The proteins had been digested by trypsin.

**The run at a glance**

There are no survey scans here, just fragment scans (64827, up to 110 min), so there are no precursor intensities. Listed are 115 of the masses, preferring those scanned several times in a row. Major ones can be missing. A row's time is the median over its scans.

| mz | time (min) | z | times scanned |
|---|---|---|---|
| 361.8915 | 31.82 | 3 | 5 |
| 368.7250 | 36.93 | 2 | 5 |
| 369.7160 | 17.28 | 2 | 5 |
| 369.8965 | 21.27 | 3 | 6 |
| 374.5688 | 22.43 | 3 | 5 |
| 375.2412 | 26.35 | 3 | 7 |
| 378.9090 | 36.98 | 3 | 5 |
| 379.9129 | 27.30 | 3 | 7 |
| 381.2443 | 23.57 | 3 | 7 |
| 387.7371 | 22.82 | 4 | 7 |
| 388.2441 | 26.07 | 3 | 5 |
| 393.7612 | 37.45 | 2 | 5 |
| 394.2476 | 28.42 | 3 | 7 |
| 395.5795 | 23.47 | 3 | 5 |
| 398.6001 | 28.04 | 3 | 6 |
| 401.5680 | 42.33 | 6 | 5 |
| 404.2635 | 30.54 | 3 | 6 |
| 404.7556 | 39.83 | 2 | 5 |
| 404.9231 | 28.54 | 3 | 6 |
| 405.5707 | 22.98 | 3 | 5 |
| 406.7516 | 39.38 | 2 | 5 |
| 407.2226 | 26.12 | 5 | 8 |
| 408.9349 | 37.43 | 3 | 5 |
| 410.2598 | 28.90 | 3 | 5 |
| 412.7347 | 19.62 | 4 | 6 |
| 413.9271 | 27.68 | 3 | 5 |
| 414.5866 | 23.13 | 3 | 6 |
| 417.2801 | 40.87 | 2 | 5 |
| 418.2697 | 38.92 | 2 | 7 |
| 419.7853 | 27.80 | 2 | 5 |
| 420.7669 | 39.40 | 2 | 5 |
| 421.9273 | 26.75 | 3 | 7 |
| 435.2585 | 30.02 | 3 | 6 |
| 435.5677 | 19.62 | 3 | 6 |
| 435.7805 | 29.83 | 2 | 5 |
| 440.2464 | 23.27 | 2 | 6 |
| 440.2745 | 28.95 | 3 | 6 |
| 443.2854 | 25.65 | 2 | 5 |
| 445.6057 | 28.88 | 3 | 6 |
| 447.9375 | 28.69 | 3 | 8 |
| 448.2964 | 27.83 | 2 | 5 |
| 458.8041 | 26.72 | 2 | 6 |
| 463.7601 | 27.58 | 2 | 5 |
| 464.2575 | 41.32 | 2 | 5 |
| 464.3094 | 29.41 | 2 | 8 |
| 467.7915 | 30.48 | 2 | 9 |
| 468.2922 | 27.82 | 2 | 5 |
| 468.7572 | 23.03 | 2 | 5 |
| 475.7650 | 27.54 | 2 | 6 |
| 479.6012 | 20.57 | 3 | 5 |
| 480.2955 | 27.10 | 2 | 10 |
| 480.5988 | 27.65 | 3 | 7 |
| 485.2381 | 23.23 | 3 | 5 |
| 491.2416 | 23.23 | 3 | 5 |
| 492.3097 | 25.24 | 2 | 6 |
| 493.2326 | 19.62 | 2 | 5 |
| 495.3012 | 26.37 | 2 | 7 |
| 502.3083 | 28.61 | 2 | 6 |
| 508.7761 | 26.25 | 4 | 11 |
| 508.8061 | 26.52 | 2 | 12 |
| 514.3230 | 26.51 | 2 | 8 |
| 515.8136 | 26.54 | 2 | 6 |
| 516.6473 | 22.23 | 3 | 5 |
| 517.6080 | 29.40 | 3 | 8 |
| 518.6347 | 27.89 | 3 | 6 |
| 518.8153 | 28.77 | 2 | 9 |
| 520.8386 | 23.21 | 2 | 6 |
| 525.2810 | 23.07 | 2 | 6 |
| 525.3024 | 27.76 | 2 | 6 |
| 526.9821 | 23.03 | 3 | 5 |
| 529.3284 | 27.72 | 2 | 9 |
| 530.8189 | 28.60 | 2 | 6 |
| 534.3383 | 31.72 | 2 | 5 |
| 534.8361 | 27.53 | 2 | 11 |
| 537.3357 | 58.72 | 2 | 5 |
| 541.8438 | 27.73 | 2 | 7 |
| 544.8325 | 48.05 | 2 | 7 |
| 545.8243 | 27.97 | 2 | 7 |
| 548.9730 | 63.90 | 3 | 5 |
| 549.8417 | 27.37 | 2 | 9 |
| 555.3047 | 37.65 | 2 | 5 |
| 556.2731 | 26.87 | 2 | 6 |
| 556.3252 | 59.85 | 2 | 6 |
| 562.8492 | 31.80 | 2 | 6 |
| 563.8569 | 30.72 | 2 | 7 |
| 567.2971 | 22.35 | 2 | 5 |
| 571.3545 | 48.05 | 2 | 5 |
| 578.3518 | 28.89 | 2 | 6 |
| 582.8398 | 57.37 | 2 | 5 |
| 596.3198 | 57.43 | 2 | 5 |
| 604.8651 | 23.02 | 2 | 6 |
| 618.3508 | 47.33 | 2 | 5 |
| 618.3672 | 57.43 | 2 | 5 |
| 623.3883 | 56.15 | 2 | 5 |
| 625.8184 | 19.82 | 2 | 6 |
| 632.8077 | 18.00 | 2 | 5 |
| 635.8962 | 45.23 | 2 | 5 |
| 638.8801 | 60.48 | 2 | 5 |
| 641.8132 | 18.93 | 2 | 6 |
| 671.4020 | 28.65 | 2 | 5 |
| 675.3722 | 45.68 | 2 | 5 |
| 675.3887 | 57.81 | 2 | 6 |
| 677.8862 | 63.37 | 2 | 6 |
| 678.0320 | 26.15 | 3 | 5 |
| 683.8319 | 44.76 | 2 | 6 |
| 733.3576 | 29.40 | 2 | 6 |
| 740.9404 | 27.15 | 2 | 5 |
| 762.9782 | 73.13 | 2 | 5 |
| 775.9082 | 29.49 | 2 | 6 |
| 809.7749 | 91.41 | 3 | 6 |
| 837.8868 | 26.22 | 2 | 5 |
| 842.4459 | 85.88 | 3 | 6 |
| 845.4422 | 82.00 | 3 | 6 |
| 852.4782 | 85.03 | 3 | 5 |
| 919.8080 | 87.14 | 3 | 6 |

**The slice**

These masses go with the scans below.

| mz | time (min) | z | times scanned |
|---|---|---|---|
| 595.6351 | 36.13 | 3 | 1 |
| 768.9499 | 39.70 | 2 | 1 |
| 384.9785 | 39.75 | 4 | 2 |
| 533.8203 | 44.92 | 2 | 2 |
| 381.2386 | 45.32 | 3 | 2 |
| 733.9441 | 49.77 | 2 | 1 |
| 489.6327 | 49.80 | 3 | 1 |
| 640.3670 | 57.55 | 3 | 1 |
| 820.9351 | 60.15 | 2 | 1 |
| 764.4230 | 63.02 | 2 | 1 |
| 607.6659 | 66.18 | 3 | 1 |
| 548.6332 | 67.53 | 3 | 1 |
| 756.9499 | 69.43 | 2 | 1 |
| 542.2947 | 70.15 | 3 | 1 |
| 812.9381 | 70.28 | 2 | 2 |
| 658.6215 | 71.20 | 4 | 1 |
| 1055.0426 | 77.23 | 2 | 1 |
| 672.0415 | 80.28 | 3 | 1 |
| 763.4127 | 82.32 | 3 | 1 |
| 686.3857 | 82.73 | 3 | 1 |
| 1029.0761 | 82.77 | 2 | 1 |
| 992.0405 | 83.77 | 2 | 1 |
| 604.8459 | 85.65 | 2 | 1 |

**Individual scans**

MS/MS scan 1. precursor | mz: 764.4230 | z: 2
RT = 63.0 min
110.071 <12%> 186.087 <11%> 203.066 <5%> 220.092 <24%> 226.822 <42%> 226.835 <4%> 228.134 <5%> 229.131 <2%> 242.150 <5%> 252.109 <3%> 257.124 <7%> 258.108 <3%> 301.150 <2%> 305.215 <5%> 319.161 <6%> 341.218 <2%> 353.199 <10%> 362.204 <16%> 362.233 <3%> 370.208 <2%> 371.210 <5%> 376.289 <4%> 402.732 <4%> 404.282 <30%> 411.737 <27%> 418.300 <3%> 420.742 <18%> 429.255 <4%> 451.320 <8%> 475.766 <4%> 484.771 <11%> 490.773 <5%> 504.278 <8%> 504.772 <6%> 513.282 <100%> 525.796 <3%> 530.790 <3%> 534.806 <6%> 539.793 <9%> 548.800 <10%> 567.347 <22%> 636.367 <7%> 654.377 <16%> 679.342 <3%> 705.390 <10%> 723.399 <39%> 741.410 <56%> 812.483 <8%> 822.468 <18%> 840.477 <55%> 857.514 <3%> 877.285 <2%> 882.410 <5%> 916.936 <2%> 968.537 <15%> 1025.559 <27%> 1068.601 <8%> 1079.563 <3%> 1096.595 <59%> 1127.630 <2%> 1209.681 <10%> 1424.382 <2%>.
Sequences that fit:
1. [TMTpro]-VYSSVQGAIVSN, very strong
What each peak is: 186.087 internal QG, 203.066 y2-NH3+, 220.092 y2+, 228.134 internal VQ, 242.150 internal GAI, 257.124 internal QGA, 301.150 y3-H2O+, 305.215 whole tag, 319.161 y3+, 341.218 internal GAIV, 370.208 internal QGAI, 376.289 a1+, 404.282 b1+, 567.347 b2+, 636.367 b3-H2O+, 654.377 b3+, 723.399 b4-H2O+, 741.410 b4+, 812.483 a5+, 822.468 b5-H2O+, 840.477 b5+, 968.537 b6+, 1025.559 b7+, 1068.601 a8+, 1079.563 b8-NH3+, 1096.595 b8+, 1209.681 b9+

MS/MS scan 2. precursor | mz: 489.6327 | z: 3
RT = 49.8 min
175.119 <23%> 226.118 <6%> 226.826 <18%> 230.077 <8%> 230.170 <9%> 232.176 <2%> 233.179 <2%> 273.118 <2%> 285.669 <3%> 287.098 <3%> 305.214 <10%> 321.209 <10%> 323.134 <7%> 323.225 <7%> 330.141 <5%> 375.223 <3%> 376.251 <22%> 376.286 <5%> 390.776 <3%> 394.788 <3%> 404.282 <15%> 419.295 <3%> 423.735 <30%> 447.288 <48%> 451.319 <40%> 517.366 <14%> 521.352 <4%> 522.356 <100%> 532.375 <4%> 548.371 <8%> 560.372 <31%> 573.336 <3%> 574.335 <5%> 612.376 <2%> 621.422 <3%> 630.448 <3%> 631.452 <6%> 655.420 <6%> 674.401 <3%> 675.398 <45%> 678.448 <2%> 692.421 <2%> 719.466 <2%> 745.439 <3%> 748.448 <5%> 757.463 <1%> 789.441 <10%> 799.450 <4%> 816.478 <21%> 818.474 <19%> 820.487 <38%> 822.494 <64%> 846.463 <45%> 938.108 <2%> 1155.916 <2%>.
Sequences that fit:
1. [TMTpro]-AALDNGVAK[TMTpro], very strong
What each peak is: 230.077 internal DN, 287.098 internal DNG, 305.214 whole tag, 376.251 b1+, 419.295 a2+, 447.288 b2+, 451.319 y1+, 522.356 y2+, 532.375 a3+, 560.372 b3+, 621.422 y3+, 675.398 b4+, 678.448 y4+, 789.441 b5+, 818.474 a6+, 846.463 b6+

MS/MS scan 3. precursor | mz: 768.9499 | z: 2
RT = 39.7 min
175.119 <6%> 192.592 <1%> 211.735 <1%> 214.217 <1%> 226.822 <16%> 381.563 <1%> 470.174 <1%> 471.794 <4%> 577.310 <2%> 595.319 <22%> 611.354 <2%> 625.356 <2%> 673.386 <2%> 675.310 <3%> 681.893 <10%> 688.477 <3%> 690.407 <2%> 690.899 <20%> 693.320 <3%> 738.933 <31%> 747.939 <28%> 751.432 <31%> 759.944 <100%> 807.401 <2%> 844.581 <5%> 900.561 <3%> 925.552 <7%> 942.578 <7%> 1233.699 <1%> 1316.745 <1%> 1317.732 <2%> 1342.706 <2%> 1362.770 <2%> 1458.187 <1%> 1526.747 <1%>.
Sequences that fit:
1. [TMTpro]-LRRPDGSYIR, strong
What each peak is: 175.119 y1+, 471.794 b5++, 577.310 y5-H2O+, 595.319 y5+, 625.356 b8++, 673.386 b9-NH3++, 681.893 b9++, 693.320 y6-NH3+, 759.944 prec-H2O++, 807.401 y7+, 925.552 b5-NH3+, 942.578 b5+, 1362.770 b9+

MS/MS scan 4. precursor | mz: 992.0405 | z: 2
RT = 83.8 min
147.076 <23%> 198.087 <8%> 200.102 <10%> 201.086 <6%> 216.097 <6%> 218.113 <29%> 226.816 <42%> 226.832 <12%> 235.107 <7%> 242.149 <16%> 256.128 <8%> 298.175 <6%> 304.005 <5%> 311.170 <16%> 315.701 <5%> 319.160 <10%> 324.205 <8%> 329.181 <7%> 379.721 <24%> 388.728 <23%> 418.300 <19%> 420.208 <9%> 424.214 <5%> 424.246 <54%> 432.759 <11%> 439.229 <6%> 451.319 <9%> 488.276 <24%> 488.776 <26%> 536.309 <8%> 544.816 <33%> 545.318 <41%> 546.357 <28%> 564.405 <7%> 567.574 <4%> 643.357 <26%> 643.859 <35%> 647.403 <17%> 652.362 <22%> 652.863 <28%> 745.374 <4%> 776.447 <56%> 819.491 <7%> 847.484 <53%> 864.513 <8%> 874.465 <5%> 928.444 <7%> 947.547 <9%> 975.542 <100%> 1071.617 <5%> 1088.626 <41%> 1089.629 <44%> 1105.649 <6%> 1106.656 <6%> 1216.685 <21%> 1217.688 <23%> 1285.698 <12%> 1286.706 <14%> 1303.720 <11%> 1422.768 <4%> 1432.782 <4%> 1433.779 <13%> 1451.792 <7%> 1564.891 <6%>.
Sequences that fit:
1. [TMTpro]-LQTEAQLQSFITTAQ, very strong
What each peak is: 147.076 y1+, 198.087 internal QS-H2O, 200.102 y2-H2O+, 201.086 y2-NH3+, 216.097 internal QS, 218.113 y2+, 235.107 internal SF, 242.149 internal QL, 311.170 internal LQS-H2O, 319.160 y3+, 329.181 internal LQS, 418.300 b1+, 420.208 y4+, 546.357 b2+, 647.403 b3+, 776.447 b4+, 819.491 a5+, 847.484 b5+, 947.547 a6+, 975.542 b6+, 1088.626 b7+, 1089.629 b7+ isotope, 1216.685 b8+, 1217.688 b8+ isotope, 1285.698 b9-H2O+, 1286.706 b9-H2O+ isotope, 1303.720 b9+, 1432.782 b10-H2O+

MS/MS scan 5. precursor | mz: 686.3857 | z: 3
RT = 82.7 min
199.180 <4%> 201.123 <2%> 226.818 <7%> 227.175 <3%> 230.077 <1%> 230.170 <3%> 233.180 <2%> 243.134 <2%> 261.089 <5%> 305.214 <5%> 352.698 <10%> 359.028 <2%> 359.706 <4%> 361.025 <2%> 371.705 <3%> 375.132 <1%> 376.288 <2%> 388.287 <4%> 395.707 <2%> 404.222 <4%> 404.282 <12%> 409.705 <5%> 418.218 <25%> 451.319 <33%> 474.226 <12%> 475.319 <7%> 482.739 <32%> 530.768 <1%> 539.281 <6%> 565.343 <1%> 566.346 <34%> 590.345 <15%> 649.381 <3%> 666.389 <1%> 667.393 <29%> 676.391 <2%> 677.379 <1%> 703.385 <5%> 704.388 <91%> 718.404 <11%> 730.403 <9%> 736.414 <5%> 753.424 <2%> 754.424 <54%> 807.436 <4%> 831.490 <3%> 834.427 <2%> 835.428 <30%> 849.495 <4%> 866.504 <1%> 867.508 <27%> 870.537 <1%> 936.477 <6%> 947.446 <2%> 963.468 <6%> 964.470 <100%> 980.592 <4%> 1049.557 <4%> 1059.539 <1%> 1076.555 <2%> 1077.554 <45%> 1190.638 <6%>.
Sequences that fit:
1. [TMTpro]-VADNMELILSTDK[TMTpro], very strong
What each peak is: 199.180 internal LI-CO, 201.123 internal LS, 227.175 internal LI, 230.077 internal DN, 243.134 internal EL, 261.089 internal ME, 305.214 whole tag, 375.132 internal NME, 376.288 a1+, 404.282 b1+, 451.319 y1+, 475.319 b2+, 566.346 y2+, 590.345 b3+, 649.381 y3-H2O+, 667.393 y3+, 676.391 a4+, 677.379 y9++, 704.388 b4+, 736.414 y4-H2O+, 754.424 y4+, 807.436 a5+, 835.428 b5+, 849.495 y5-H2O+, 867.508 y5+, 936.477 a6+, 947.446 b6-NH3+, 964.470 b6+, 980.592 y6+, 1049.557 a7+, 1059.539 b7-H2O+, 1077.554 b7+, 1190.638 b8+

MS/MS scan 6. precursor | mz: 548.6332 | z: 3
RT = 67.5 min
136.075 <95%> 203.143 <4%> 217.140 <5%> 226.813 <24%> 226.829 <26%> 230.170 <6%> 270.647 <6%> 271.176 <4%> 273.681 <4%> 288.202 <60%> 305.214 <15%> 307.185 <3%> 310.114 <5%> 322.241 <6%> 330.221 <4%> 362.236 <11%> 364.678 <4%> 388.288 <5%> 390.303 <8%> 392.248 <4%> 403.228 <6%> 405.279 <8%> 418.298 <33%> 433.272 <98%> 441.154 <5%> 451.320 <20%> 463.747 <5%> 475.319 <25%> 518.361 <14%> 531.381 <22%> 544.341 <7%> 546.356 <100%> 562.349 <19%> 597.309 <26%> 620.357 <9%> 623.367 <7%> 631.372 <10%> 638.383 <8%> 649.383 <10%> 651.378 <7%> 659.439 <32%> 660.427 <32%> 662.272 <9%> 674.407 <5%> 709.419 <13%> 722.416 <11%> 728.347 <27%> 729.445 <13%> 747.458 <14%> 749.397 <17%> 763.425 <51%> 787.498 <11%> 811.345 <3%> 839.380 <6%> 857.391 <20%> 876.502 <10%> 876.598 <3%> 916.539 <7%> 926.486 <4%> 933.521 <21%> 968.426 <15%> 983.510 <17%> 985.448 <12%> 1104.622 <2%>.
Sequences that fit:
1. [TMTpro]-QLLQEMGHDLR, very strong
What each peak is: 270.647 y4++, 271.176 y2-NH3+, 288.202 y2+, 305.214 whole tag, 310.114 internal GHD, 364.678 y6++, 403.228 y3+, 405.279 a1+, 433.272 b1+, 441.154 internal MGHD, 518.361 a2+, 546.356 b2+, 597.309 y5+, 659.439 b3+, 728.347 y6+, 787.498 b4+, 839.380 y7-H2O+, 857.391 y7+, 916.539 b5+, 968.426 y8-NH3+, 985.448 y8+

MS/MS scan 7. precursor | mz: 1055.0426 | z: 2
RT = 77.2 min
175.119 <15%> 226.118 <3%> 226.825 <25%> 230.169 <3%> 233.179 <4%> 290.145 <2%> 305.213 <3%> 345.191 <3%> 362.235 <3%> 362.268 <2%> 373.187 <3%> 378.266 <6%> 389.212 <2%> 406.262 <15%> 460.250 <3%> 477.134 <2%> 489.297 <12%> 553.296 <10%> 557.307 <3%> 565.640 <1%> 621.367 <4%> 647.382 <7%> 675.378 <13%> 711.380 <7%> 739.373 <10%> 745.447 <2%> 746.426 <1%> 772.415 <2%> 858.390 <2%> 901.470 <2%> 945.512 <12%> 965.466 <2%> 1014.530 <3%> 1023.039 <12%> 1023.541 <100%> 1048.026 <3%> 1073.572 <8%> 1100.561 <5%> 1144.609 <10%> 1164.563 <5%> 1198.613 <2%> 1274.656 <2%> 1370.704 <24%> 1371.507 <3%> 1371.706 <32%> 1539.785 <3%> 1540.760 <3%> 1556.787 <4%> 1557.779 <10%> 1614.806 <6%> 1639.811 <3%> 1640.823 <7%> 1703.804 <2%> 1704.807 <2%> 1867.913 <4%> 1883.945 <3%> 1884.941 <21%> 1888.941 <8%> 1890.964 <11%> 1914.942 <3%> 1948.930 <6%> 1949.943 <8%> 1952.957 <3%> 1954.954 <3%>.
Sequences that fit:
1. [TMTpro]-TM[Oxidation]WPEAGAPGAFIAVDR, very strong
What each peak is: 175.119 y1+, 226.118 internal GAP, 290.145 y2+, 305.213 whole tag, 373.187 internal PGAF, 378.266 a1+, 389.212 y3+, 406.262 b1+, 460.250 y4+, 489.297 b2-CH4SO+, 553.296 b2+, 557.307 internal PGAFIA, 675.378 b3-CH4SO+, 711.380 a3+, 739.373 b3+, 901.470 b5-CH4SO+, 945.512 y9+, 965.466 b5+, 1023.039 prec-CH4SO++, 1073.572 y11+, 1100.561 b8-CH4SO+, 1144.609 y12+, 1164.563 b8+, 1370.704 y14+, 1371.706 y14+ isotope, 1556.787 y15+, 1639.811 y16-CH4SO+, 1703.804 y16+, 1704.807 y16+ isotope

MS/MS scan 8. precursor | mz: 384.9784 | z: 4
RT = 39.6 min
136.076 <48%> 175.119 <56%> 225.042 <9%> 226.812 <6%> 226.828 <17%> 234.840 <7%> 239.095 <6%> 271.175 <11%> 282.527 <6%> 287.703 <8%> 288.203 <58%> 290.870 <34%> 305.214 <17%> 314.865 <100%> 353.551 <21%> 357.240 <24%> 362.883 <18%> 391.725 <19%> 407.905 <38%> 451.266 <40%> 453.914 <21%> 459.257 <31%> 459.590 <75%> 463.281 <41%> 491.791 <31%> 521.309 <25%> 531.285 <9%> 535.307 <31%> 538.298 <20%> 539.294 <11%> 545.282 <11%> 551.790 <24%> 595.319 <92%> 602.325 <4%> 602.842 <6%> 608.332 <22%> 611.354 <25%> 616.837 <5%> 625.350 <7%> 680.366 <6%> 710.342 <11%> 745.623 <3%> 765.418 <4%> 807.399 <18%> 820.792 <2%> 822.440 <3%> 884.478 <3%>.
The same neutral mass as scan 3, at another charge and at about the same time. Shared peaks include that scan's b8++, y1+, y5+ and y7+.
Sequences that fit:
1. [TMTpro]-LRRPDGSYIR, very strong
What each peak is: 136.076 Imm-Y, 175.119 y1+, 271.175 y2-NH3+, 287.703 b2++, 288.203 y2+, 305.214 whole tag, 314.865 b5+++, 357.240 b3-NH3++, 362.883 b7+++, 451.266 y3+, 463.281 b5-NH3++, 491.791 b6-NH3++, 535.307 b7-NH3++, 538.298 y4+, 551.790 y9-NH3++, 595.319 y5+, 616.837 b8-NH3++, 625.350 b8++, 710.342 y6+, 807.399 y7+

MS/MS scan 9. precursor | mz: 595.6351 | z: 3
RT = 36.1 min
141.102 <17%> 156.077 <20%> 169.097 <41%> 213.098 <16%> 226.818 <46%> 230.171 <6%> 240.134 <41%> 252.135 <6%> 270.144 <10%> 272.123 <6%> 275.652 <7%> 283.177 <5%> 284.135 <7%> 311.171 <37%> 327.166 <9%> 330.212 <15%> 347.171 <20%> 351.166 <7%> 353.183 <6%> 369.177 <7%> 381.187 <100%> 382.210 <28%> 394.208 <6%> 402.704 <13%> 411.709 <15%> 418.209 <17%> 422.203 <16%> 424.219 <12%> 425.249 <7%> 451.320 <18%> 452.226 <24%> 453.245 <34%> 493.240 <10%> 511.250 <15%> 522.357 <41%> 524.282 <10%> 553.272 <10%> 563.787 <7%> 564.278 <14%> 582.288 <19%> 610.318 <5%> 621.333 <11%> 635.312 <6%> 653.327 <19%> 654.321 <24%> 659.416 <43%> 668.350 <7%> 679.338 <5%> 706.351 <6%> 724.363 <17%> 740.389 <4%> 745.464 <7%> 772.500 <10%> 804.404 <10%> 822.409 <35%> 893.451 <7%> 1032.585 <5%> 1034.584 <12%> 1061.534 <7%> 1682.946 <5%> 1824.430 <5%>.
Sequences that fit:
1. EAAPAAAAAPAAPATTAPAGH, very strong
What each peak is: 141.102 internal AP-CO, 156.077 y1+, 169.097 internal AP, 213.098 y2+, 240.134 internal AAP, 252.135 internal PAT-H2O, 270.144 internal PAT, 272.123 b3+, 284.135 y3+, 311.171 internal AAPA, 351.166 b4-H2O+, 369.177 b4+, 381.187 y4+, 382.210 internal PAAAA, 402.704 y9-H2O++, 411.709 y9++, 422.203 b5-H2O+, 452.226 y5+, 453.245 internal PAAAAA, 493.240 b6-H2O+, 511.250 b6+, 553.272 y6+, 564.278 b7-H2O+, 582.288 b7+, 635.312 b8-H2O+, 653.327 b8+, 654.321 y7+, 706.351 b9-H2O+, 724.363 b9+, 804.404 y9-H2O+, 822.409 y9+, 893.451 y10+, 1061.534 y12+

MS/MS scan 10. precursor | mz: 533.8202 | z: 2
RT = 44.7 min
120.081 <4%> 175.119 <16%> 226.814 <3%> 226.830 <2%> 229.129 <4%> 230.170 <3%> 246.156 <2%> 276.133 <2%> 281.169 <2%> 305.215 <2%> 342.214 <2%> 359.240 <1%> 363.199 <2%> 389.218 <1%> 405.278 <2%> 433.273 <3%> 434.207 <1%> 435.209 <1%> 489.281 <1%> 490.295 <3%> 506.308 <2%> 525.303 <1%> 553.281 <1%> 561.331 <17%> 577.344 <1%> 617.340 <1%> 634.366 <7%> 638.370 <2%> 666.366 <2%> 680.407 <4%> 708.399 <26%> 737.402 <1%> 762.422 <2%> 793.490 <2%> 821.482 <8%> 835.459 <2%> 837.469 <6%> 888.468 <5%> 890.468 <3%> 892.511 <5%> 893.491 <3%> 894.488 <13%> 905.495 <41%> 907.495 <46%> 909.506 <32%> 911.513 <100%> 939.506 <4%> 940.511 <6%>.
Sequences that fit:
1. [TMTpro]-QGAFIAR, very strong
What each peak is: 120.081 Imm-F, 175.119 y1+, 229.129 y2-NH3+, 246.156 y2+, 276.133 internal GAF, 305.215 whole tag, 342.214 y3-NH3+, 359.240 y3+, 389.218 internal GAFI, 405.278 a1+, 433.273 b1+, 489.281 y4-NH3+, 490.295 b2+, 506.308 y4+, 525.303 prec-NH3++, 561.331 b3+, 577.344 y5+, 617.340 y6-NH3+, 634.366 y6+, 680.407 a4+, 708.399 b4+, 793.490 a5+, 821.482 b5+

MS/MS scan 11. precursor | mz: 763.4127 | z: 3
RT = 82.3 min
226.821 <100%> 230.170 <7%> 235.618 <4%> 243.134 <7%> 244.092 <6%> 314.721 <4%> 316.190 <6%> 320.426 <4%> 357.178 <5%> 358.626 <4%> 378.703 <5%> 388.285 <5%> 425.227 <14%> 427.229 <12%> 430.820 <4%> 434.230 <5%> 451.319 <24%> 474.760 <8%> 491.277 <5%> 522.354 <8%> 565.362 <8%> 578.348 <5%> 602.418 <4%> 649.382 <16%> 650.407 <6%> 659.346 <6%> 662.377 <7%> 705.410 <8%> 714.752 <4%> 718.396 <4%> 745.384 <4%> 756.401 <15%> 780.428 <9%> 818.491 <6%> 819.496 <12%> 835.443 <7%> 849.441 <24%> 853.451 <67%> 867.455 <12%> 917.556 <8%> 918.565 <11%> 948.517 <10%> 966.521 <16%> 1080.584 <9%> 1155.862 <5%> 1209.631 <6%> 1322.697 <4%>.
Sequences that fit:
1. [TMTpro]-TATAMSVIENLPPGNAELR, very strong
What each peak is: 243.134 internal IE, 244.092 internal EN, 357.178 internal IEN, 378.703 y7++, 427.229 y8++, 474.760 y9-H2O++, 578.348 b3+, 649.382 b4+, 659.346 y6+, 756.401 y7+, 780.428 b5+, 835.443 y8-H2O+, 849.441 b6-H2O+, 853.451 y8+, 867.455 b6+, 948.517 b7-H2O+, 966.521 b7+, 1080.584 y10+, 1209.631 y11+, 1322.697 b10+

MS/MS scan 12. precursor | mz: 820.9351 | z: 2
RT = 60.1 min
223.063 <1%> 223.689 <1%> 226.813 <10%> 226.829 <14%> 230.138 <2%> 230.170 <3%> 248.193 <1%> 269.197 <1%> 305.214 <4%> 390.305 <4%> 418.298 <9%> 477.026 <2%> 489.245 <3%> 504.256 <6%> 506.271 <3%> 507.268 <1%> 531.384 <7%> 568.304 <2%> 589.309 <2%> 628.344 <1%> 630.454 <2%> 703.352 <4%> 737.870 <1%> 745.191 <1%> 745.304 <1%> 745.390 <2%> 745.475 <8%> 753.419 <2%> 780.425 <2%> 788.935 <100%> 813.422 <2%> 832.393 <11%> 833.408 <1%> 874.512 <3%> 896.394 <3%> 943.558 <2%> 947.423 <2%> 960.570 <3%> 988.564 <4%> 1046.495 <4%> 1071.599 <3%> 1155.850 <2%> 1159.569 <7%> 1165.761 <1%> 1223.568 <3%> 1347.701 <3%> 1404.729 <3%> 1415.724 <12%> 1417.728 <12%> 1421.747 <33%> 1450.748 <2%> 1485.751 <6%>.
Sequences that fit:
1. [TMTpro]-ILVDENM[Oxidation]PYAR, very strong
What each peak is: 305.214 whole tag, 390.305 a1+, 418.298 b1+, 489.245 y4-NH3+, 506.271 y4+, 531.384 b2+, 589.309 y5-CH4SO+, 630.454 b3+, 703.352 y6-CH4SO+, 745.475 b4+, 788.935 prec-CH4SO++, 832.393 y7-CH4SO+, 874.512 b5+, 896.394 y7+, 947.423 y8-CH4SO+, 960.570 a6+, 988.564 b6+, 1046.495 y9-CH4SO+, 1071.599 b7-CH4SO+, 1159.569 y10-CH4SO+, 1223.568 y10+

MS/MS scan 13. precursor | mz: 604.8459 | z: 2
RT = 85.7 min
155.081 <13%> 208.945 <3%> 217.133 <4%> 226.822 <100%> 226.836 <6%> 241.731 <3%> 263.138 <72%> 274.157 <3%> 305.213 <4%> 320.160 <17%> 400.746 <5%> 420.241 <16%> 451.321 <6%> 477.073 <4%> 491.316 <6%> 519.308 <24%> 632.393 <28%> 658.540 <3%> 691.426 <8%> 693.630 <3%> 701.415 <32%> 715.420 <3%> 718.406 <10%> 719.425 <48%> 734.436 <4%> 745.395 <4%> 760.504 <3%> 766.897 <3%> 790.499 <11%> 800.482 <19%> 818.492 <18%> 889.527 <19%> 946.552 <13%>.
Sequences that fit:
1. [TMTpro]-DVLSVAGPF, very strong
What each peak is: 155.081 internal GP, 263.138 y2+, 305.213 whole tag, 320.160 y3+, 420.241 b1+, 491.316 a2+, 519.308 b2+, 632.393 b3+, 691.426 a4+, 701.415 b4-H2O+, 719.425 b4+, 790.499 a5+, 800.482 b5-H2O+, 818.492 b5+, 889.527 b6+, 946.552 b7+

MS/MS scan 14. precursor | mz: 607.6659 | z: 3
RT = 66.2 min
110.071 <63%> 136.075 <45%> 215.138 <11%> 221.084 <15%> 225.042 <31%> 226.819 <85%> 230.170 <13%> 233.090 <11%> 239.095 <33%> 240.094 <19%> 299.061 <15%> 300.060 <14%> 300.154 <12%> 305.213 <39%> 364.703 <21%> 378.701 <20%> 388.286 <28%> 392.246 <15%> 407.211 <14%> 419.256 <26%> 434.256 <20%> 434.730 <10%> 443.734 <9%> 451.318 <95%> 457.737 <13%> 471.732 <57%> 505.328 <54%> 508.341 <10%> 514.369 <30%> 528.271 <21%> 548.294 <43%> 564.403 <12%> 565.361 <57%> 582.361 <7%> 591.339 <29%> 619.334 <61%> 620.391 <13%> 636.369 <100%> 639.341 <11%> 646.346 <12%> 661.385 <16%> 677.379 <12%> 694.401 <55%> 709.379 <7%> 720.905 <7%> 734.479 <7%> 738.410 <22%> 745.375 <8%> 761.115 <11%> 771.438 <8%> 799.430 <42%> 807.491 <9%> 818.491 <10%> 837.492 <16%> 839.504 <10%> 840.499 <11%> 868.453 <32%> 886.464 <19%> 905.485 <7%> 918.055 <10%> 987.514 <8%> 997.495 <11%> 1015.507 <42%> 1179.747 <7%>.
Sequences that fit: none found

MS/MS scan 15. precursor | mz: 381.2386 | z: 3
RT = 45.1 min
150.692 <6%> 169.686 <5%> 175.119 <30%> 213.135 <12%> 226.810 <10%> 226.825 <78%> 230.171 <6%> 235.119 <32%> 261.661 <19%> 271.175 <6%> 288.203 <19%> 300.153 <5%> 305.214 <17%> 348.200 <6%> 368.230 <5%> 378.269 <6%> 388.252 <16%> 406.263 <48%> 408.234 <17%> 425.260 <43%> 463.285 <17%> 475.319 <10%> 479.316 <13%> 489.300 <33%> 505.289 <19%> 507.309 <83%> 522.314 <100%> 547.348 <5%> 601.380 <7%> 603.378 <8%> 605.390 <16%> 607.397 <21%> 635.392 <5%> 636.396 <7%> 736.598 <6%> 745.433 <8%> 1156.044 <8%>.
Sequences that fit:
1. [TMTpro]-TTLPHIR, very strong
What each peak is: 175.119 y1+, 213.135 y3++, 235.119 internal PH, 261.661 y4++, 271.175 y2-NH3+, 288.203 y2+, 305.214 whole tag, 348.200 internal LPH, 378.269 a1+, 406.263 b1+, 408.234 y3-NH3+, 425.260 y3+, 479.316 a2+, 489.300 b2-H2O+, 505.289 y4-NH3+, 507.309 b2+, 522.314 y4+, 635.392 y5+

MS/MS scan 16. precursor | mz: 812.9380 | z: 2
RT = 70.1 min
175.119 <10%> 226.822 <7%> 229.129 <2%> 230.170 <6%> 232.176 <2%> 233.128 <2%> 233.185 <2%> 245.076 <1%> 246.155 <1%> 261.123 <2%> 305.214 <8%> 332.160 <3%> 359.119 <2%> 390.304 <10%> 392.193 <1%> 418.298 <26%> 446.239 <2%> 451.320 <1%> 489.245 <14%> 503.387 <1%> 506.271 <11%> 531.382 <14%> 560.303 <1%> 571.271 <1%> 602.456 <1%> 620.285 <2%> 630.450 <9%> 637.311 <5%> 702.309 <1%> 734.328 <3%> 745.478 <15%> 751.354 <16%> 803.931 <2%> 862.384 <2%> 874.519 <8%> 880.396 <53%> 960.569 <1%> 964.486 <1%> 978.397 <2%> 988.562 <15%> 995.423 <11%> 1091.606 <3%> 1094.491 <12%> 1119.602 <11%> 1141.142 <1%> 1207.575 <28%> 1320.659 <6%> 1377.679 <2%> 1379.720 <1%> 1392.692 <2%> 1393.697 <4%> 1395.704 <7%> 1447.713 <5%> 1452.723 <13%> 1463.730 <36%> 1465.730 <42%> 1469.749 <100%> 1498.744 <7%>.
Compared with scan 12, the neutral mass is about 15.99 Da lighter. Recurring here: scan 12's b1+, b2+, b3+, b4+, b5+, b6+ and y4+. Shifted by that mass: scan 12's y7+ to 880.396, y10+ to 1207.575.
Sequences that fit:
1. [TMTpro]-ILVDENMPYAR, very strong
What each peak is: 175.119 y1+, 229.129 y2-NH3+, 233.128 internal PY-CO, 245.076 internal DE, 246.155 y2+, 261.123 internal PY, 305.214 whole tag, 332.160 internal PYA, 359.119 internal DEN, 390.304 a1+, 392.193 y3-NH3+, 418.298 b1+, 489.245 y4-NH3+, 503.387 a2+, 506.271 y4+, 531.382 b2+, 602.456 a3+, 620.285 y5-NH3+, 630.450 b3+, 637.311 y5+, 734.328 y6-NH3+, 745.478 b4+, 751.354 y6+, 803.931 prec-H2O++, 862.384 y7-H2O+, 874.519 b5+, 880.396 y7+, 960.569 a6+, 978.397 y8-NH3+, 988.562 b6+, 995.423 y8+, 1091.606 a7+, 1094.491 y9+, 1119.602 b7+, 1207.575 y10+, 1379.720 b9+

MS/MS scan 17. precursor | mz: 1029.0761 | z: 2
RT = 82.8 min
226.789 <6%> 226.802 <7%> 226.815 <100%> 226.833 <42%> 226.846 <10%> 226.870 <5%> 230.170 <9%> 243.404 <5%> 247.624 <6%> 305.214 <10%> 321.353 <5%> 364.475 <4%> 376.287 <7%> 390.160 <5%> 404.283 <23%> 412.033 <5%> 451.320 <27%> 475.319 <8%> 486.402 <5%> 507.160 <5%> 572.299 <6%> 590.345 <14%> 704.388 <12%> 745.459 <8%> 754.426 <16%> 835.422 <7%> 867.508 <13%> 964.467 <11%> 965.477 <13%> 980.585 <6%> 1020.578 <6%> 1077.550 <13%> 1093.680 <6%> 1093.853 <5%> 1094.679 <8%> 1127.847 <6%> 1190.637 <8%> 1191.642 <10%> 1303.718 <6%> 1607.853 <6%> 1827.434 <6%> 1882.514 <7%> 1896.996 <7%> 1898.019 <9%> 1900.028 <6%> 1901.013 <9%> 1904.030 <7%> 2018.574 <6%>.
Same neutral mass as scan 5, in a different charge state and at about the same time. Recurring here: scan 5's b5+, b6+, b7+, b8+, y1+, y4+, y5+ and y6+.
Sequences that fit:
1. [TMTpro]-VADNMELILSTDK[TMTpro], very strong
What each peak is: 305.214 whole tag, 376.287 a1+, 404.283 b1+, 451.320 y1+, 475.319 b2+, 590.345 b3+, 704.388 b4+, 754.426 y4+, 835.422 b5+, 867.508 y5+, 964.467 b6+, 965.477 b6+ isotope, 980.585 y6+, 1077.550 b7+, 1093.680 y7+, 1094.679 y7+ isotope, 1190.637 b8+, 1191.642 b8+ isotope, 1303.718 b9+

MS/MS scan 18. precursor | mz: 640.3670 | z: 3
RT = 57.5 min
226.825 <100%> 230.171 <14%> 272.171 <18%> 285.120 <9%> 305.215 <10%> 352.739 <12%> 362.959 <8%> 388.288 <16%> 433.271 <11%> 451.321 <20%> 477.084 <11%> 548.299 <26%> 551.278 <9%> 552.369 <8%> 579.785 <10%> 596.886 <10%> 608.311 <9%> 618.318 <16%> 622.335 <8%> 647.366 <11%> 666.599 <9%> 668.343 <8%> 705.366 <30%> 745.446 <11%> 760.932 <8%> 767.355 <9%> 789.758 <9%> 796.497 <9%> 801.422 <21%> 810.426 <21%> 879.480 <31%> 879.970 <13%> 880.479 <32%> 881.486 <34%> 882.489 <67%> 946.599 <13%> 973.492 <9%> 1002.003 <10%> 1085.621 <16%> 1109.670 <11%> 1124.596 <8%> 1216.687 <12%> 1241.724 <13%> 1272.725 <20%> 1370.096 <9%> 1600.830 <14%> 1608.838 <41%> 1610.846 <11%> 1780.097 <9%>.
Sequences that fit:
1. [TMTpro]-QDVYYLEK[TMTpro]PR, very strong
What each peak is: 272.171 y2+, 305.215 whole tag, 352.739 y3++, 433.271 b1+, 548.299 b2+, 647.366 b3+, 810.426 b4+, 946.599 y5+, 973.492 b5+, 1109.670 y6+, 1272.725 y7+

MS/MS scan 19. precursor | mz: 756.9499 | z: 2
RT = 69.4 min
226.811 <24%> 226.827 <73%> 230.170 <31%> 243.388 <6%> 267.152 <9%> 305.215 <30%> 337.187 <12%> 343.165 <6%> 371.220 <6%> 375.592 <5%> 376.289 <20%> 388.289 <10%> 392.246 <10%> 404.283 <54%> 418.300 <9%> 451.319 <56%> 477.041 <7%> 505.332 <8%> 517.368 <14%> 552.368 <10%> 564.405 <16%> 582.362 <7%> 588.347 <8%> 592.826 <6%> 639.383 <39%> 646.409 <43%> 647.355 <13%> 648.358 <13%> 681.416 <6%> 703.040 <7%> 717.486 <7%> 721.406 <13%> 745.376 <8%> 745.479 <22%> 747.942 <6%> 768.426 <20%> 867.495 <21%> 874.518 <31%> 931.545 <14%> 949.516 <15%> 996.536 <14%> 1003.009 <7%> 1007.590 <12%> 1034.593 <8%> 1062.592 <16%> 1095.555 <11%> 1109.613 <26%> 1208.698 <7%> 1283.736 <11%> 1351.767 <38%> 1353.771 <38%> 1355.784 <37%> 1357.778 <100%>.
Sequences that fit:
1. [TMTpro]-VLEVQ[Deamidated]GMK[TMTpro], very strong
What each peak is: 305.215 whole tag, 376.289 a1+, 404.283 b1+, 451.319 y1+, 517.368 b2+, 582.362 y2+, 639.383 y3+, 646.409 b3+, 717.486 a4+, 745.479 b4+, 747.942 prec-H2O++, 768.426 y4+, 867.495 y5+, 874.518 b5+, 931.545 b6+, 996.536 y6+, 1034.593 a7+, 1062.592 b7+, 1109.613 y7+

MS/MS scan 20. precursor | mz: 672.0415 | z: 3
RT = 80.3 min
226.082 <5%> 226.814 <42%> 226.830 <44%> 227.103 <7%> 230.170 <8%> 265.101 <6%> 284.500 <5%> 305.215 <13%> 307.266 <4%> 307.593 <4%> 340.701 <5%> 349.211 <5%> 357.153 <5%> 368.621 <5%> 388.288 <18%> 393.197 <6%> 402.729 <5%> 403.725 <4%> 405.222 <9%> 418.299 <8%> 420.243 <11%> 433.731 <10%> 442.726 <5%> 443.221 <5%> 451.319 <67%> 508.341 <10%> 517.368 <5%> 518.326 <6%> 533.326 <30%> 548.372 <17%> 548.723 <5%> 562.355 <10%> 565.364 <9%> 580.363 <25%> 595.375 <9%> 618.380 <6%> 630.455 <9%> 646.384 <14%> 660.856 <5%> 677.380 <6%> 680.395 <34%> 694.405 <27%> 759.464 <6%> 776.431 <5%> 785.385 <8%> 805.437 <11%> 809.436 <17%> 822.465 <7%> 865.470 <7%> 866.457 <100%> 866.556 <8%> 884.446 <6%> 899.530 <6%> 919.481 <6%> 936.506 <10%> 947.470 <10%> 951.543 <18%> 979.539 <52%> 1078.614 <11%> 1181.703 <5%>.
Sequences that fit:
1. [TMTpro]-DLFEGLVNQNEK[TMTpro], very strong
What each peak is: 305.215 whole tag, 357.153 internal NQN, 402.729 y4-H2O++, 420.243 b1+, 451.319 y1+, 533.326 b2+, 562.355 y2-H2O+, 580.363 y2+, 677.380 y3-NH3+, 680.395 b3+, 694.405 y3+, 805.437 y4-NH3+, 809.436 b4+, 822.465 y4+, 866.457 b5+, 919.481 y5-NH3+, 936.506 y5+, 951.543 a6+, 979.539 b6+, 1078.614 b7+

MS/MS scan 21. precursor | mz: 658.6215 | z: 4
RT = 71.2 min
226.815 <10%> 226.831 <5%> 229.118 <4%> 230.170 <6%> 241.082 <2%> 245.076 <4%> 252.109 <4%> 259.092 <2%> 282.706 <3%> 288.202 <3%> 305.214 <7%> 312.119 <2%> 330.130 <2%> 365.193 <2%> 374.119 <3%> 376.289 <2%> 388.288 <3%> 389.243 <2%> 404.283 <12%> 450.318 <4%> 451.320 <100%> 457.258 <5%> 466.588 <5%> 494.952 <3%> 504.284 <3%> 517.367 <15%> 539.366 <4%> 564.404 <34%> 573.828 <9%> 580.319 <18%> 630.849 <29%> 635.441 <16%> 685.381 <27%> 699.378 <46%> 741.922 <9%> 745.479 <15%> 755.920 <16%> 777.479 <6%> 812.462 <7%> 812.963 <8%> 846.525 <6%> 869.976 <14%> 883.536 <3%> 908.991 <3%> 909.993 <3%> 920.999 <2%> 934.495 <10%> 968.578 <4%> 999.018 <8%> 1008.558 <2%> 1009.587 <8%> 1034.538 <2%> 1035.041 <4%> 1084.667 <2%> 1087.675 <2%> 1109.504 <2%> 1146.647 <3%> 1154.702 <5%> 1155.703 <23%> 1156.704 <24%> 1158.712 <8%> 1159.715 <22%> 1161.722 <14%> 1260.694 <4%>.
Sequences that fit:
1. [TMTpro]-VIIDTYHNHILDEEAIK[TMTpro], very strong
What each peak is: 229.118 internal ID, 241.082 internal EE-H2O, 245.076 internal DE, 252.109 internal HN, 259.092 internal EE, 282.706 y2++, 305.214 whole tag, 312.119 internal EEA-H2O, 330.130 internal EEA, 365.193 internal NHI, 374.119 internal DEE, 376.289 a1+, 404.283 b1+, 451.320 y1+, 466.588 b9+++, 504.284 b10+++, 517.367 b2+, 564.404 y2+, 573.828 b7++, 580.319 b12+++, 630.849 b8++, 635.441 y3+, 699.378 b9++, 745.479 b4+, 755.920 b10++, 812.462 b11++, 812.963 b11++ isotope, 846.525 b5+, 869.976 b12++, 934.495 b13++, 999.018 b14++, 1008.558 y6+, 1009.587 b6+, 1034.538 b15++, 1035.041 b15++ isotope, 1146.647 b7+, 1260.694 b8+

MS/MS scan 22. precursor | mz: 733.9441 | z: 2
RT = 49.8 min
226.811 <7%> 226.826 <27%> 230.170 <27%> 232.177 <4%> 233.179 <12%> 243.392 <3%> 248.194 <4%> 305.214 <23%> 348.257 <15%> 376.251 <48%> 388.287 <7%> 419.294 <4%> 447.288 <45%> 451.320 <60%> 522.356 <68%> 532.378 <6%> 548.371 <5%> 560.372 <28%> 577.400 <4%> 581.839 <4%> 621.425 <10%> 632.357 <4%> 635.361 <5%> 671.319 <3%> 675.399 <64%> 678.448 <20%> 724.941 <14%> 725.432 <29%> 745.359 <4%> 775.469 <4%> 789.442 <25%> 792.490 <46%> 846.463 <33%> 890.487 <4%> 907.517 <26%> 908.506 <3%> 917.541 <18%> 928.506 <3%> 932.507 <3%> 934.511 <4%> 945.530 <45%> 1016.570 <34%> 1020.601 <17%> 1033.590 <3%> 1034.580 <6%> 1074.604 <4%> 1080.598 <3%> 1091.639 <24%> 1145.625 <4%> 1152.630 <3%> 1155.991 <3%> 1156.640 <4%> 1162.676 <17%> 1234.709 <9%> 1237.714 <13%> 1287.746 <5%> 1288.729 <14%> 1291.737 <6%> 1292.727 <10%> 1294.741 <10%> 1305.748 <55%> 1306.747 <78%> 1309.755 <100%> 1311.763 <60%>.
The same neutral mass as scan 2, in a different charge state and at about the same time. The peaks in common include that scan's b3+, b4+, b5+, b6+, y1+, y2+, y3+ and y4+.
Sequences that fit:
1. [TMTpro]-AALDNGVAK[TMTpro], very strong
What each peak is: 305.214 whole tag, 348.257 a1+, 376.251 b1+, 419.294 a2+, 447.288 b2+, 451.320 y1+, 522.356 y2+, 532.378 a3+, 560.372 b3+, 621.425 y3+, 675.399 b4+, 678.448 y4+, 724.941 prec-H2O++, 725.432 prec-NH3++, 775.469 y5-NH3+, 789.442 b5+, 792.490 y5+, 846.463 b6+, 890.487 y6-NH3+, 907.517 y6+, 917.541 a7+, 928.506 b7-NH3+, 945.530 b7+, 1016.570 b8+, 1020.601 y7+, 1074.604 y8-NH3+, 1091.639 y8+

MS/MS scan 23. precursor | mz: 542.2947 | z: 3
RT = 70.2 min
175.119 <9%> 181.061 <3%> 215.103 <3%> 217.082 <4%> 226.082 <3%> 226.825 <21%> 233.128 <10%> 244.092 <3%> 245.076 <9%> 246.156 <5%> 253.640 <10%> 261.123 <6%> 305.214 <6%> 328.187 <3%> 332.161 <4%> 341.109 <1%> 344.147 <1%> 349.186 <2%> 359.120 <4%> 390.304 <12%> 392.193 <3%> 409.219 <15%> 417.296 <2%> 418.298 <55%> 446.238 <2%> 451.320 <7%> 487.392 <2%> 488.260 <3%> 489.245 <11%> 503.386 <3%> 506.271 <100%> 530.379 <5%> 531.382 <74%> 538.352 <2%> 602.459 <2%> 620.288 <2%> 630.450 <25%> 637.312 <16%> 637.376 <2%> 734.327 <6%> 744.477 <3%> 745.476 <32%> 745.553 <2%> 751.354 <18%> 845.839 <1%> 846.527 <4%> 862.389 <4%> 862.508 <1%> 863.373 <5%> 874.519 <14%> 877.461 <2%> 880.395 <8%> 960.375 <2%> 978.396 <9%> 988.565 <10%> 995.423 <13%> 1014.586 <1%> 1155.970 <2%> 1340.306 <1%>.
Same neutral mass as scan 16, in a different charge state and at about the same time. Recurring here: scan 16's b6+, y1+, y2+, y4+, y5+, y6+, y7+ and y8+.
Sequences that fit:
1. [TMTpro]-ILVDENMPYAR, very strong
What each peak is: 175.119 y1+, 215.103 internal VD, 217.082 internal DE-CO, 226.082 internal EN-H2O, 233.128 internal PY-CO, 244.092 internal EN, 245.076 internal DE, 246.156 y2+, 253.640 y4++, 261.123 internal PY, 305.214 whole tag, 328.187 internal LVD, 332.161 internal PYA, 341.109 internal DEN-H2O, 344.147 internal VDE, 359.120 internal DEN, 390.304 a1+, 392.193 y3-NH3+, 409.219 y3+, 418.298 b1+, 488.260 y4-H2O+, 489.245 y4-NH3+, 503.386 a2+, 506.271 y4+, 531.382 b2+, 602.459 a3+, 620.288 y5-NH3+, 630.450 b3+, 637.312 y5+, 734.327 y6-NH3+, 745.476 b4+, 751.354 y6+, 846.527 a5+, 862.389 y7-H2O+, 863.373 y7-NH3+, 874.519 b5+, 880.395 y7+, 978.396 y8-NH3+, 988.565 b6+, 995.423 y8+

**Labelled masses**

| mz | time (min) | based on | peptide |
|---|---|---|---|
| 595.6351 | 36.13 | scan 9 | EAAPAAAAAPAAPATTAPAGH |
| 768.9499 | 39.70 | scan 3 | [TMTpro]-LRRPDGSYIR |
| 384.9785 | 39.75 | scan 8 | [TMTpro]-LRRPDGSYIR |
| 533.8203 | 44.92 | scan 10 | [TMTpro]-QGAFIAR |
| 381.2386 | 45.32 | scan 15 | [TMTpro]-TTLPHIR |
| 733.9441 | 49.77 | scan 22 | [TMTpro]-AALDNGVAK[TMTpro] |
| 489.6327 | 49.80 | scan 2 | [TMTpro]-AALDNGVAK[TMTpro] |
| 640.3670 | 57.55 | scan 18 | [TMTpro]-QDVYYLEK[TMTpro]PR |
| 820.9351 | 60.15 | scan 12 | [TMTpro]-ILVDENM[Oxidation]PYAR |
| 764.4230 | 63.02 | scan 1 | [TMTpro]-VYSSVQGAIVSN |
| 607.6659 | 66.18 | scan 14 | not assigned |
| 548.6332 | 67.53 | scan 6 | [TMTpro]-QLLQEMGHDLR |
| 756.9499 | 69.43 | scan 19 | [TMTpro]-VLEVQ[Deamidated]GMK[TMTpro] |
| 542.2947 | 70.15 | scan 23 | [TMTpro]-ILVDENMPYAR |
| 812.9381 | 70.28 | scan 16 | [TMTpro]-ILVDENMPYAR |
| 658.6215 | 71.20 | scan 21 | [TMTpro]-VIIDTYHNHILDEEAIK[TMTpro] |
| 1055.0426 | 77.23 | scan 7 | [TMTpro]-TM[Oxidation]WPEAGAPGAFIAVDR |
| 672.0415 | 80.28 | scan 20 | [TMTpro]-DLFEGLVNQNEK[TMTpro] |
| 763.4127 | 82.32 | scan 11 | [TMTpro]-TATAMSVIENLPPGNAELR |
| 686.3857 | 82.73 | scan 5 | [TMTpro]-VADNMELILSTDK[TMTpro] |
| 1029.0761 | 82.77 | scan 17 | [TMTpro]-VADNMELILSTDK[TMTpro] |
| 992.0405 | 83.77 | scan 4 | [TMTpro]-LQTEAQLQSFITTAQ |
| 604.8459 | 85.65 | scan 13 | [TMTpro]-DVLSVAGPF |